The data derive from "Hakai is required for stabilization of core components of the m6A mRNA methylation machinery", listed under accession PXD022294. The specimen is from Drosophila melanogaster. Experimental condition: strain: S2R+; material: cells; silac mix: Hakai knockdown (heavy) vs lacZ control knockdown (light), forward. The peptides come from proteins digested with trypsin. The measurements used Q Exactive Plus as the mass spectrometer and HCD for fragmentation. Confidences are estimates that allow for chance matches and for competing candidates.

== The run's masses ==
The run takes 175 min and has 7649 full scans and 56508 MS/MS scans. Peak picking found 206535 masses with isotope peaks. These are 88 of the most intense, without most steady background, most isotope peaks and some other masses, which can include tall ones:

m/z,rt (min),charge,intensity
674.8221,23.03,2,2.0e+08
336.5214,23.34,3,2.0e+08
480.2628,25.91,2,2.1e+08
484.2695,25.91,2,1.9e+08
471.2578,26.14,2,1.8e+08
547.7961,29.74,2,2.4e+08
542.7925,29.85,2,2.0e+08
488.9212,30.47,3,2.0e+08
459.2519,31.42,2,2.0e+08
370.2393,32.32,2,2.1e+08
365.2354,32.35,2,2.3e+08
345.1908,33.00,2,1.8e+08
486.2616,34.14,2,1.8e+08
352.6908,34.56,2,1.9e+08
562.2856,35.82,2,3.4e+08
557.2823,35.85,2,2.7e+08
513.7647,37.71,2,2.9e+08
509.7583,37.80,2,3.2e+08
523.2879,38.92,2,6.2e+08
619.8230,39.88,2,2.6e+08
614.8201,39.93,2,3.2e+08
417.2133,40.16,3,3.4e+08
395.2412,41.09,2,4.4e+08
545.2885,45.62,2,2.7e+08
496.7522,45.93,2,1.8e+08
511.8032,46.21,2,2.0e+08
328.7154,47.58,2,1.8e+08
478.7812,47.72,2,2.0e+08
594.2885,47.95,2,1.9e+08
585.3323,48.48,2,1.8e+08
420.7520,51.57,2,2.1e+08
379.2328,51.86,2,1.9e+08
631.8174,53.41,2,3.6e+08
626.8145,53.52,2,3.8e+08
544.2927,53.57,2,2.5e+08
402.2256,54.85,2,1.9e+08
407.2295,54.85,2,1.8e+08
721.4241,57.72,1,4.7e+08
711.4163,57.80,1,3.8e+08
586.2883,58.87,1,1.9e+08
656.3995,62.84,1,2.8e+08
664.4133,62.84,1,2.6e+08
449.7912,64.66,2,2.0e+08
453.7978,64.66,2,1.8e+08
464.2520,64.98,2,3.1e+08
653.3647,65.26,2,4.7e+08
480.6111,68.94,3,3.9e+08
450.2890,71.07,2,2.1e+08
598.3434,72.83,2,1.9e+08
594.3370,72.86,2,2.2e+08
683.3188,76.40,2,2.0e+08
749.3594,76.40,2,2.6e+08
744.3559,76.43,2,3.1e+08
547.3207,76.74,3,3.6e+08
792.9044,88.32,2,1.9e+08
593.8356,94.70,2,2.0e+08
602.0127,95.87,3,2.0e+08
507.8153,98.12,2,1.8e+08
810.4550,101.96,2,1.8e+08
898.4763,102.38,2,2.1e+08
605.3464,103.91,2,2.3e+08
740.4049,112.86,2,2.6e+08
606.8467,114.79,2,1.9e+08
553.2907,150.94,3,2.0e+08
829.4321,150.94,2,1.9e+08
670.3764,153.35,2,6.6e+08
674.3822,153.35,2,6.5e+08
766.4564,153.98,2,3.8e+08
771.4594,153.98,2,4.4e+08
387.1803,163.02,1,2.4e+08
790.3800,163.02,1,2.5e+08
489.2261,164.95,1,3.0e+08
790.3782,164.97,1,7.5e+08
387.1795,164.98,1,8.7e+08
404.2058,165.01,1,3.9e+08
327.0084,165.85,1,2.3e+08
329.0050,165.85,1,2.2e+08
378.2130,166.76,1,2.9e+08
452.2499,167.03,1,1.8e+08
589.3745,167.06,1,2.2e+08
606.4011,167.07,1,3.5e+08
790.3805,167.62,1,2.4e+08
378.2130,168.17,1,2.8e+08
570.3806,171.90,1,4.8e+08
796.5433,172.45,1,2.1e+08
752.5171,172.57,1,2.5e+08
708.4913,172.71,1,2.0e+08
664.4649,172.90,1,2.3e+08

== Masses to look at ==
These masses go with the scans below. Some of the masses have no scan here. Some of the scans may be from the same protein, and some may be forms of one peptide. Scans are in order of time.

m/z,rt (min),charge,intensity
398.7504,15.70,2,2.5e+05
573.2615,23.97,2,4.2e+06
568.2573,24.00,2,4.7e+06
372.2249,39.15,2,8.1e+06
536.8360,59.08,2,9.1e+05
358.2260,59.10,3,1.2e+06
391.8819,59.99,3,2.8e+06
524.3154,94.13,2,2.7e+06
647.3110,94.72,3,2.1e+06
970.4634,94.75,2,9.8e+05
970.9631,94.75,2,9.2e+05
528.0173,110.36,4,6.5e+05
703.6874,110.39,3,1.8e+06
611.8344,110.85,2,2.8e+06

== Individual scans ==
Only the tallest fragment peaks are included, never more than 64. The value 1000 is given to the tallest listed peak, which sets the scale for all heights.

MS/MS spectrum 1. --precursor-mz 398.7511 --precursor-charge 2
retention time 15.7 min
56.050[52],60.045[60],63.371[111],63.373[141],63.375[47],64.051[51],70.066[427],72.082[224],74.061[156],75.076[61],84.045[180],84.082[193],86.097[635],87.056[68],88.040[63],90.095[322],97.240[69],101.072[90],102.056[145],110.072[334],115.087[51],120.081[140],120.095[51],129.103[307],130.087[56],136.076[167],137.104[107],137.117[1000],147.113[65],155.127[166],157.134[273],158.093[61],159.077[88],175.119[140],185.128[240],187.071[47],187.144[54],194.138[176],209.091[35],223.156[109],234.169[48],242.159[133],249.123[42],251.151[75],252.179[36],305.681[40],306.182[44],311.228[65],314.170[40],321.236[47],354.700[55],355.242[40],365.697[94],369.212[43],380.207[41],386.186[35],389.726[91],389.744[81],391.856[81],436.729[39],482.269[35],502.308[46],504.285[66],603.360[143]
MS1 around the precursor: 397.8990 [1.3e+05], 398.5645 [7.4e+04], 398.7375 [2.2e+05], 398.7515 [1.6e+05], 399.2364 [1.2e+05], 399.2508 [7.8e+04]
Sequence: GK[Label:13C(6)15N(2)]TFISK[Label:13C(6)15N(2)]
Reliability: 70%
Source protein: 6-phosphofructo 2-kinase/fructose 2,6-bisphosphatase long form (Pfrx, Q9VWH7), if the peptide is right
Assignments: Imm-S = 60.045 | Imm-T = 74.061 | Imm-L/I = 86.097 | Imm-F = 120.081 | y(1)-H2O+ = 137.117 | y(1)+ = 155.127 | b(2)+ = 194.138 | y(2)+ = 242.159 | y(3)+ = 355.242 | prec-H2O++ = 389.744 | y(4)+ = 502.308 | y(5)+ = 603.360

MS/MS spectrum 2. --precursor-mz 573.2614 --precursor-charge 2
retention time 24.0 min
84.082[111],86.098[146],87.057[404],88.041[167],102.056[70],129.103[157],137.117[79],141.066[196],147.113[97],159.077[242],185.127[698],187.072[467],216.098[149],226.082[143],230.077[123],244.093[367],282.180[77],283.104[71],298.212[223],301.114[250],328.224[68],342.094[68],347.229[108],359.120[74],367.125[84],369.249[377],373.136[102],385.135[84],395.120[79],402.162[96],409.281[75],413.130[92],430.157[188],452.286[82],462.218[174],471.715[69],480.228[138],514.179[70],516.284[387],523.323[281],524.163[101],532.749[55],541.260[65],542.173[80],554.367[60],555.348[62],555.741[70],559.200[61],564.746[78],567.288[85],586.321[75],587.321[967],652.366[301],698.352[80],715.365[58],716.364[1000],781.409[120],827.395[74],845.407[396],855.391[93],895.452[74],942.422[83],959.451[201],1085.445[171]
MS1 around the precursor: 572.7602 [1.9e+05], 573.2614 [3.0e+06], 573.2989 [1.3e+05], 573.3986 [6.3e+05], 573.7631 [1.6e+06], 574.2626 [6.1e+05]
Sequence: ADNEEAM[Oxidation]AIR[Label:13C(6)15N(4)]
Reliability: 99%
Source protein: 6-phosphofructo 2-kinase/fructose 2,6-bisphosphatase long form (Pfrx, Q9VWH7)
Assignments: Imm-L/I = 86.098 | Imm-N = 87.057 | Imm-D = 88.041 | Imm-E = 102.056 | a(2)+ = 159.077 | y(1)+ = 185.127 | b(2)+ = 187.072 | internal-NE-CO = 216.098 | internal-NE-H2O = 226.082 | internal-DN = 230.077 | internal-NE = 244.093 | b(3)-H2O+ = 283.104 | y(2)+ = 298.212 | b(3)+ = 301.114 | internal-DNE = 359.120 | y(3)+ = 369.249 | internal-NEE = 373.136 | a(4)+ = 402.162 | b(4)-NH3+ = 413.130 | b(4)+ = 430.157 | y(4)-CH4SO+ = 452.286 | y(8)-NH3++ = 471.715 | y(8)++ = 480.228 | y(4)+ = 516.284 | y(5)-CH4SO+ = 523.323 | prec-CH4SO++ = 541.260 | b(5)-NH3+ = 542.173 | b(5)+ = 559.200 | prec-NH3++ = 564.746 | y(5)+ = 587.321 | y(6)-CH4SO+ = 652.366 | y(6)-H2O+ = 698.352 | y(6)+ = 716.364 | y(7)-CH4SO+ = 781.409 | y(7)-H2O+ = 827.395 | y(7)+ = 845.407 | y(8)-CH4SO+ = 895.452 | y(8)-NH3+ = 942.422 | y(8)+ = 959.451

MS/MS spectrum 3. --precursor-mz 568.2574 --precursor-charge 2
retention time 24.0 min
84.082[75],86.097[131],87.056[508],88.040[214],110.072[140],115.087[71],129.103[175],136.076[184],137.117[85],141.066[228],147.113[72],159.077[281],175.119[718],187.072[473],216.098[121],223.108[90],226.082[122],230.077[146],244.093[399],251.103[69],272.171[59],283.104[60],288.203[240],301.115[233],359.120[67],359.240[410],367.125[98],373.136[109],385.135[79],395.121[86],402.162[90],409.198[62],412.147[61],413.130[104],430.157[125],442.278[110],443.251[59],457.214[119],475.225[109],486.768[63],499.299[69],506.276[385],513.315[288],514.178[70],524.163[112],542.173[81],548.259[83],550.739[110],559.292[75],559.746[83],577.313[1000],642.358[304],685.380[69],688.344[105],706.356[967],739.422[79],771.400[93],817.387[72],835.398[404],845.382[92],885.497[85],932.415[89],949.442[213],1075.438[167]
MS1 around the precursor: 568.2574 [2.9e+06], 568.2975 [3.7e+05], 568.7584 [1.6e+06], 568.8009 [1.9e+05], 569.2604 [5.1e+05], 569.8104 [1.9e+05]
Compared with scan 2, this peptide measures about 10.01 Da lighter. Recurring here: scan 2's b(2)+, b(3)+ and b(4)+. Shifted by that mass: scan 2's y(1)+ to 175.119, y(2)+ to 288.203, y(3)+ to 359.240, y(4)+ to 506.276, y(5)+ to 577.313.
Sequence: ADNEEAM[Oxidation]AIR
Reliability: 99%
Source protein: 6-phosphofructo 2-kinase/fructose 2,6-bisphosphatase long form (Pfrx, Q9VWH7)
Assignments: Imm-L/I = 86.097 | Imm-N = 87.056 | Imm-D = 88.040 | a(2)+ = 159.077 | y(1)+ = 175.119 | b(2)+ = 187.072 | internal-NE-CO = 216.098 | internal-NE-H2O = 226.082 | internal-DN = 230.077 | internal-NE = 244.093 | b(3)-H2O+ = 283.104 | y(2)+ = 288.203 | b(3)+ = 301.115 | internal-DNE = 359.120 | y(3)+ = 359.240 | internal-NEE = 373.136 | a(4)+ = 402.162 | y(7)-H2O++ = 409.198 | b(4)-H2O+ = 412.147 | b(4)-NH3+ = 413.130 | b(4)+ = 430.157 | y(4)-CH4SO+ = 442.278 | y(8)++ = 475.225 | y(4)+ = 506.276 | y(5)-CH4SO+ = 513.315 | b(5)-NH3+ = 542.173 | prec-NH3++ = 559.746 | y(5)+ = 577.313 | y(6)-CH4SO+ = 642.358 | y(6)-H2O+ = 688.344 | y(6)+ = 706.356 | y(7)-CH4SO+ = 771.400 | y(7)-H2O+ = 817.387 | y(7)+ = 835.398 | y(8)-NH3+ = 932.415 | y(8)+ = 949.442

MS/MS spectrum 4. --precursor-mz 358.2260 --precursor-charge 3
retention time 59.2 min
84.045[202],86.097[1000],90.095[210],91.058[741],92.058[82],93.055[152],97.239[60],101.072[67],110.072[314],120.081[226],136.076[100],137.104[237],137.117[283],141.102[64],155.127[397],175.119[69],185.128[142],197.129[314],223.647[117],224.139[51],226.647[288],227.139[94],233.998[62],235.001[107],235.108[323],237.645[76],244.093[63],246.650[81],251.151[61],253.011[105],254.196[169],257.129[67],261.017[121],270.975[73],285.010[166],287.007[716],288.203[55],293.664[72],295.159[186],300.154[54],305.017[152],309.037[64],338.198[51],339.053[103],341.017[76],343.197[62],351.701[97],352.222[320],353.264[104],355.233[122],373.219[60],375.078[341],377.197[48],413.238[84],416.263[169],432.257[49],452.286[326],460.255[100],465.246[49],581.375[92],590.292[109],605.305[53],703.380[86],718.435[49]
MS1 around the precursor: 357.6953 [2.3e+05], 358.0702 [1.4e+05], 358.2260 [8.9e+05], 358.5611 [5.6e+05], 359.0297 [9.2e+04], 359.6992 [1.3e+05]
Sequence: QLIHDIVVK[Label:13C(6)15N(2)]
Reliability: 99%
Source protein: 6-phosphofructo 2-kinase/fructose 2,6-bisphosphatase long form (Pfrx, Q9VWH7)
Assignments: Imm-Q-NH3 = 84.045 | Imm-L/I = 86.097 | a(1)+ = 101.072 | Imm-H = 110.072 | y(1)-H2O+ = 137.117 | y(1)+ = 155.127 | b(2)-H2O+ = 224.139 | b(4)-H2O++ = 237.645 | b(4)++ = 246.650 | y(2)+ = 254.196 | b(5)-H2O++ = 295.159 | b(6)-H2O++ = 351.701 | prec-H2O+++ = 352.222 | y(3)+ = 353.264 | b(3)+ = 355.233 | y(7)++ = 416.263 | internal-HDIV = 465.246 | y(5)+ = 581.375 | b(5)-NH3+ = 590.292 | b(6)-NH3+ = 703.380 | y(6)+ = 718.435

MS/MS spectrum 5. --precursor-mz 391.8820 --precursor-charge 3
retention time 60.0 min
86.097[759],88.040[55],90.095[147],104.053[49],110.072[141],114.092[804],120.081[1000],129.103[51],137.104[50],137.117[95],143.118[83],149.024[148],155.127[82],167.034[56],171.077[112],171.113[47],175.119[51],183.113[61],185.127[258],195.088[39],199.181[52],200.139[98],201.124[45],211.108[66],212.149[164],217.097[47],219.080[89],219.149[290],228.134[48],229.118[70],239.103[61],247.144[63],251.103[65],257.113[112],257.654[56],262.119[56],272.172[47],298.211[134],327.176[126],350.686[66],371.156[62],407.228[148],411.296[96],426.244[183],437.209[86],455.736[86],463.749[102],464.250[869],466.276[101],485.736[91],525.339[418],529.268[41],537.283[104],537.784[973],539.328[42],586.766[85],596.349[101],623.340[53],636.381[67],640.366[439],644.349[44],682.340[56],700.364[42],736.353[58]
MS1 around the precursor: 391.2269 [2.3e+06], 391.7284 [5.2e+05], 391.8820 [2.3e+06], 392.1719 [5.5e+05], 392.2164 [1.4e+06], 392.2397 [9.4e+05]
Sequence: VFNLGEYR[Label:13C(6)15N(4)]R[Label:13C(6)15N(4)]
Reliability: 99%
Source protein: 6-phosphofructo 2-kinase/fructose 2,6-bisphosphatase long form (Pfrx, Q9VWH7)
Assignments: Imm-L/I = 86.097 | Imm-F = 120.081 | internal-LG-CO = 143.118 | internal-LG = 171.113 | y(1)+ = 185.127 | internal-NL-CO = 200.139 | a(2)+ = 219.149 | internal-NL = 228.134 | b(2)+ = 247.144 | y(3)++ = 257.654 | internal-FN = 262.119 | y(5)++ = 350.686 | y(6)++ = 407.228 | y(7)-NH3++ = 455.736 | y(7)++ = 464.250 | y(8)-NH3++ = 529.268 | y(8)++ = 537.784 | y(5)+ = 700.364

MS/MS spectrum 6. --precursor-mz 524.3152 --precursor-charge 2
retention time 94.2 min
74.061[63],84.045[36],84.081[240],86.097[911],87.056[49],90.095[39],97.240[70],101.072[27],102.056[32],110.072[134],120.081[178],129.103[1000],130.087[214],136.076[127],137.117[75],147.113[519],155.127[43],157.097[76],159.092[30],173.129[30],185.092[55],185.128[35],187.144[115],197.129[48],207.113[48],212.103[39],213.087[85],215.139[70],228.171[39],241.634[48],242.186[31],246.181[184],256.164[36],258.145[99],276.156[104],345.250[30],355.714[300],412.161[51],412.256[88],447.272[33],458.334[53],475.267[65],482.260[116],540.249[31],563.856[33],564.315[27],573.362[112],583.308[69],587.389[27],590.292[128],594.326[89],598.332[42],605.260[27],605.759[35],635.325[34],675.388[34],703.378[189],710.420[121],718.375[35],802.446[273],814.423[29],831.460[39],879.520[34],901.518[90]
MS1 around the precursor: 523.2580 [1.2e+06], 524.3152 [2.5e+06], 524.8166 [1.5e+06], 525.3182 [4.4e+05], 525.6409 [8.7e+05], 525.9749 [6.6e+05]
Sequence: [Gln->pyro-Glu]-QLIHDIVVK
Reliability: 99%
Source protein: 6-phosphofructo 2-kinase/fructose 2,6-bisphosphatase long form (Pfrx, Q9VWH7)
Assignments: a(1)+ = 84.045 | Imm-K-NH3 = 84.081 | Imm-L/I = 86.097 | Imm-Q = 101.072 | Imm-H = 110.072 | y(1)-H2O+ = 129.103 | y(1)-NH3+ = 130.087 | y(1)+ = 147.113 | a(2)+ = 197.129 | b(2)-H2O+ = 207.113 | y(2)-H2O+ = 228.171 | y(2)+ = 246.181 | y(3)+ = 345.250 | y(6)++ = 355.714 | y(7)++ = 412.256 | a(4)+ = 447.272 | y(4)+ = 458.334 | b(4)+ = 475.267 | y(5)+ = 573.362 | b(5)+ = 590.292 | a(6)+ = 675.388 | b(6)+ = 703.378 | y(6)+ = 710.420 | b(7)+ = 802.446 | b(8)+ = 901.518

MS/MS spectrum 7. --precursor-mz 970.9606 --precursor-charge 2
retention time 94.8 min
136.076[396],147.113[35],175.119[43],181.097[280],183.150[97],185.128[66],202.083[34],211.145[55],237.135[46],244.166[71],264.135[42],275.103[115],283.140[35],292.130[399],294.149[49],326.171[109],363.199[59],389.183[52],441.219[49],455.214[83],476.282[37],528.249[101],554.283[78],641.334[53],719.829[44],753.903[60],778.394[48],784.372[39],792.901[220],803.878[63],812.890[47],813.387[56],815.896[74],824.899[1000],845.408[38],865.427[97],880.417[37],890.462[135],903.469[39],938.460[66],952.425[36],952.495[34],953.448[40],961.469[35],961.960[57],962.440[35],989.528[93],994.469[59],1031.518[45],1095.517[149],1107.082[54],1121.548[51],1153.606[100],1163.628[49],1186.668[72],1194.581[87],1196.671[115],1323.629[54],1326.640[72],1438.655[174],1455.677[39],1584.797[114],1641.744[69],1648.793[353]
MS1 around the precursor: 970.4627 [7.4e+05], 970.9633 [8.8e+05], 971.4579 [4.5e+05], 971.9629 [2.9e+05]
Sequence: YQPIDEVTESHLSFM[Oxidation]K picked at isotope +1
Reliability: 99%
Source protein: 6-phosphofructo 2-kinase/fructose 2,6-bisphosphatase long form (Pfrx, Q9VWH7)
Assignments: Imm-Y = 136.076 | y(1)+ = 147.113 | internal-PI-CO = 183.150 | internal-PI = 211.145 | a(2)+ = 264.135 | b(2)-NH3+ = 275.103 | b(2)+ = 292.130 | y(2)+ = 294.149 | internal-PID = 326.171 | b(3)+ = 389.183 | y(3)+ = 441.219 | internal-PIDE = 455.214 | y(4)+ = 528.249 | internal-PIDEV = 554.283 | y(5)+ = 641.334 | y(12)++ = 719.829 | y(6)+ = 778.394 | y(14)-CH4SO++ = 792.901 | y(14)-H2O++ = 815.896 | y(14)++ = 824.899 | b(7)+ = 845.408 | y(7)+ = 865.427 | y(15)-NH3++ = 880.417 | prec-CH4SO++ = 938.460 | y(8)+ = 994.469 | y(9)-CH4SO+ = 1031.518 | y(9)+ = 1095.517 | y(10)+ = 1194.581 | y(11)+ = 1323.629 | y(12)+ = 1438.655 | y(14)-CH4SO+ = 1584.797 | y(14)+ = 1648.793

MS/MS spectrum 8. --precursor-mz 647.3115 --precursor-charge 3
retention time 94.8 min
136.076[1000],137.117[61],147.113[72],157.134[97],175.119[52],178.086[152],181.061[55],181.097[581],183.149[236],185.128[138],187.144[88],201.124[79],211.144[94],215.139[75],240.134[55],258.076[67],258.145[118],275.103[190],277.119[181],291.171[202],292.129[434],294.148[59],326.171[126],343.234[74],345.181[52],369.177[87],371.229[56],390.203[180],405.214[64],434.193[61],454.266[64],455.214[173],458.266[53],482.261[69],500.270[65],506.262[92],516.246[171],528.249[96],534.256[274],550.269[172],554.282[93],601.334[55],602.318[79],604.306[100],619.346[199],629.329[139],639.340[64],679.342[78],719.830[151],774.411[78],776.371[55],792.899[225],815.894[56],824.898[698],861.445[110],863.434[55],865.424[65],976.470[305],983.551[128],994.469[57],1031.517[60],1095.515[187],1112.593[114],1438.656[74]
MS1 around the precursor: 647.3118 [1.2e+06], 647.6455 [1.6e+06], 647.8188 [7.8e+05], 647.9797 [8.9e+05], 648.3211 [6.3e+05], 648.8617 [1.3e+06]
Sequence: YQPIDEVTESHLSFM[Oxidation]K
Reliability: 99%
Source protein: 6-phosphofructo 2-kinase/fructose 2,6-bisphosphatase long form (Pfrx, Q9VWH7)
Assignments: Imm-Y = 136.076 | y(1)+ = 147.113 | b(2)-NH3+ = 275.103 | y(2)-NH3+ = 277.119 | b(2)+ = 292.129 | y(2)+ = 294.148 | internal-PID = 326.171 | internal-PIDE = 455.214 | y(4)+ = 528.249 | y(14)+++ = 550.269 | internal-PIDEV = 554.282 | y(12)++ = 719.830 | y(13)++ = 776.371 | y(14)-CH4SO++ = 792.899 | y(14)-H2O++ = 815.894 | y(14)++ = 824.898 | y(7)+ = 865.424 | y(8)+ = 994.469 | y(9)-CH4SO+ = 1031.517 | y(9)+ = 1095.515 | y(12)+ = 1438.656

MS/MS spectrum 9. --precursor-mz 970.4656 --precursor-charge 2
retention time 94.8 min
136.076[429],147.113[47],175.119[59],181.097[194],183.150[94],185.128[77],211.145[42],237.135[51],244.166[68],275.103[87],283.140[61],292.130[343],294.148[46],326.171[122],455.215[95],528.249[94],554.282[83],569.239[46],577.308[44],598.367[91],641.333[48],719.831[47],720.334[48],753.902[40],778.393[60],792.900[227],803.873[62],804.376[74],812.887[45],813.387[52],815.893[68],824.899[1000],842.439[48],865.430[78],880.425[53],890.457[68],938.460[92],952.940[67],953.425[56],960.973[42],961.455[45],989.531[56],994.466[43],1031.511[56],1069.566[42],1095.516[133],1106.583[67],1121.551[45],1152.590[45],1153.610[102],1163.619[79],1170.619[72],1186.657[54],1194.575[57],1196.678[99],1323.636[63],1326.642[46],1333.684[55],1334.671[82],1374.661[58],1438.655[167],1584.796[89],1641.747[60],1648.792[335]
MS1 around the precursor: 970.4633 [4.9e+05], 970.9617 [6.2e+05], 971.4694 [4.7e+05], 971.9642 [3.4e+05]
Same neutral mass as scan 8, in a different charge state and at about the same time. Shared peaks include that scan's y(2)+, y(4)+, y(7)+, y(8)+, y(9)+, y(12)+, y(12)++ and y(14)++.
Sequence: YQPIDEVTESHLSFM[Oxidation]K
Reliability: 99%
Source protein: 6-phosphofructo 2-kinase/fructose 2,6-bisphosphatase long form (Pfrx, Q9VWH7)
Assignments: Imm-Y = 136.076 | y(1)+ = 147.113 | internal-PI-CO = 183.150 | internal-PI = 211.145 | b(2)-NH3+ = 275.103 | b(2)+ = 292.130 | y(2)+ = 294.148 | internal-PID = 326.171 | internal-PIDE = 455.215 | y(4)+ = 528.249 | internal-PIDEV = 554.282 | y(5)+ = 641.333 | y(12)++ = 719.831 | y(12)++ isotope = 720.334 | y(6)+ = 778.393 | y(14)-CH4SO++ = 792.900 | y(14)-H2O++ = 815.893 | y(14)++ = 824.899 | y(7)+ = 865.430 | prec-CH4SO++ = 938.460 | prec-H2O++ = 961.455 | y(8)+ = 994.466 | y(9)-CH4SO+ = 1031.511 | y(9)+ = 1095.516 | y(10)+ = 1194.575 | y(11)+ = 1323.636 | y(12)-CH4SO+ = 1374.661 | y(12)+ = 1438.655 | y(14)-CH4SO+ = 1584.796 | y(14)+ = 1648.792

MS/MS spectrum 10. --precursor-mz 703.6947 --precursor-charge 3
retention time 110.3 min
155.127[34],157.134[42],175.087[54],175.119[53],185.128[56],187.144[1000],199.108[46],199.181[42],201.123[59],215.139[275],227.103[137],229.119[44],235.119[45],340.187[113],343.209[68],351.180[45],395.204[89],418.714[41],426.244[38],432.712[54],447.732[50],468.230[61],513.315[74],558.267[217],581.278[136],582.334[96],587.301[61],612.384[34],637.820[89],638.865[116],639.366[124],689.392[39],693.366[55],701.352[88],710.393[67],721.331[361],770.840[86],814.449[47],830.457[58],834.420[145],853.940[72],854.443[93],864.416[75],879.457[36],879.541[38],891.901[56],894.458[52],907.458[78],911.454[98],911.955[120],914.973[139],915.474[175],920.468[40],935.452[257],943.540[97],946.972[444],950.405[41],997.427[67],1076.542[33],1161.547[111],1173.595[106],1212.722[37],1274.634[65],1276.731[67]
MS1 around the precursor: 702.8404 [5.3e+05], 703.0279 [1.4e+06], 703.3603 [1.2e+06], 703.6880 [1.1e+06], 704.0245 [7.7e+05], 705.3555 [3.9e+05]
Sequence: TIADC[Nethylmaleimide]TTPHVIAM[Oxidation]VGLPAR picked at isotope +2
Reliability: 90%
Source protein: 6-phosphofructo 2-kinase/fructose 2,6-bisphosphatase long form (Pfrx, Q9VWH7)
Assignments: y(1)+ = 175.119 | a(2)+ = 187.144 | b(2)+ = 215.139 | y(3)+ = 343.209 | y(5)+ = 513.315 | y(6)+ = 612.384 | y(12)++ = 638.865 | y(12)++ isotope = 639.366 | y(13)++ = 689.392 | y(8)+ = 830.457 | y(15)++ = 853.940 | y(15)++ isotope = 854.443 | y(16)-CH4SO++ = 879.457 | y(9)-CH4SO+ = 879.541 | y(16)++ = 911.454 | y(16)++ isotope = 911.955 | y(17)-CH4SO++ = 914.973 | y(17)-CH4SO++ isotope = 915.474 | y(9)+ = 943.540 | y(17)++ = 946.972 | y(12)-CH4SO+ = 1212.722 | y(12)+ = 1276.731

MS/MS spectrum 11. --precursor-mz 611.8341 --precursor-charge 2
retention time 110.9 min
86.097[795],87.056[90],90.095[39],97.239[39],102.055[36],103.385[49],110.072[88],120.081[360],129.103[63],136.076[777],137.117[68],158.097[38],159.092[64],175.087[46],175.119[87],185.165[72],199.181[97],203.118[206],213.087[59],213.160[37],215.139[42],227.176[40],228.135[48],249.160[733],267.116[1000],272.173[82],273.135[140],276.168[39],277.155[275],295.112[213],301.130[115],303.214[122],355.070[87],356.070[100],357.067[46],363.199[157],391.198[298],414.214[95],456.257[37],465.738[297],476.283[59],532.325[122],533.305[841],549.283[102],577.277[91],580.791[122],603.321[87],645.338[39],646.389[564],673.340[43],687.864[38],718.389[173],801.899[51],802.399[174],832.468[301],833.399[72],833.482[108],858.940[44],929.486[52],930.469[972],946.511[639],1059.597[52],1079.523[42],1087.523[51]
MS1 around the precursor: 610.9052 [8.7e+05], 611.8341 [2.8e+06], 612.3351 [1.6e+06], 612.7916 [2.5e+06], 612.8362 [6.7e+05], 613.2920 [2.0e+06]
Sequence: YLNWIGISTR
Reliability: 99%
Source protein: 6-phosphofructo 2-kinase/fructose 2,6-bisphosphatase long form (Pfrx, Q9VWH7)
Assignments: Imm-L/I = 86.097 | Imm-N = 87.056 | Imm-Y = 136.076 | Imm-W = 159.092 | y(1)+ = 175.119 | internal-LN = 228.135 | a(2)+ = 249.160 | internal-NW-CO = 273.135 | y(2)+ = 276.168 | b(2)+ = 277.155 | internal-NW = 301.130 | y(3)+ = 363.199 | b(3)+ = 391.198 | internal-LNW = 414.214 | y(4)+ = 476.283 | y(5)+ = 533.305 | a(4)+ = 549.283 | b(4)+ = 577.277 | prec-NH3++ = 603.321 | y(6)+ = 646.389 | b(5)-NH3+ = 673.340 | y(7)+ = 832.468 | b(8)-H2O+ = 929.486 | b(8)-NH3+ = 930.469 | y(8)+ = 946.511 | y(9)+ = 1059.597

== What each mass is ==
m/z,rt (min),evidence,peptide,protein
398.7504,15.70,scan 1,GK[Label:13C(6)15N(2)]TFISK[Label:13C(6)15N(2)] (uncertain),"Pfrx, if the peptide is right"
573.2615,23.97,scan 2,ADNEEAM[Oxidation]AIR[Label:13C(6)15N(4)],Pfrx
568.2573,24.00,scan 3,ADNEEAM[Oxidation]AIR,Pfrx
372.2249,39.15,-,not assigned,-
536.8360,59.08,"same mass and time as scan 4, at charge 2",QLIHDIVVK[Label:13C(6)15N(2)],Pfrx
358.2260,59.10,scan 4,QLIHDIVVK[Label:13C(6)15N(2)],Pfrx
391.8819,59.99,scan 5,VFNLGEYR[Label:13C(6)15N(4)]R[Label:13C(6)15N(4)],Pfrx
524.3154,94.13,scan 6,[Gln->pyro-Glu]-QLIHDIVVK,Pfrx
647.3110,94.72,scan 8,YQPIDEVTESHLSFM[Oxidation]K,Pfrx
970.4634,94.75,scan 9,YQPIDEVTESHLSFM[Oxidation]K,Pfrx
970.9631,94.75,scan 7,YQPIDEVTESHLSFM[Oxidation]K picked at isotope +1,Pfrx
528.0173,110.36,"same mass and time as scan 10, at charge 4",TIADC[Nethylmaleimide]TTPHVIAM[Oxidation]VGLPAR picked at isotope +2,Pfrx
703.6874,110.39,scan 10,TIADC[Nethylmaleimide]TTPHVIAM[Oxidation]VGLPAR picked at isotope +2,Pfrx
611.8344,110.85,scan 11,YLNWIGISTR,Pfrx

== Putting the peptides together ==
- Scans 2, 3, 4, 5, 6, 7, 8, 9, 10 and 11: 6 peptides of 6-phosphofructo 2-kinase/fructose 2,6-bisphosphatase long form (Pfrx, Q9VWH7). These scans cover residues 247-265, 277-295, 309-318, 354-362 and 418-433 of its 716 residues. Scan 1 may belong here too.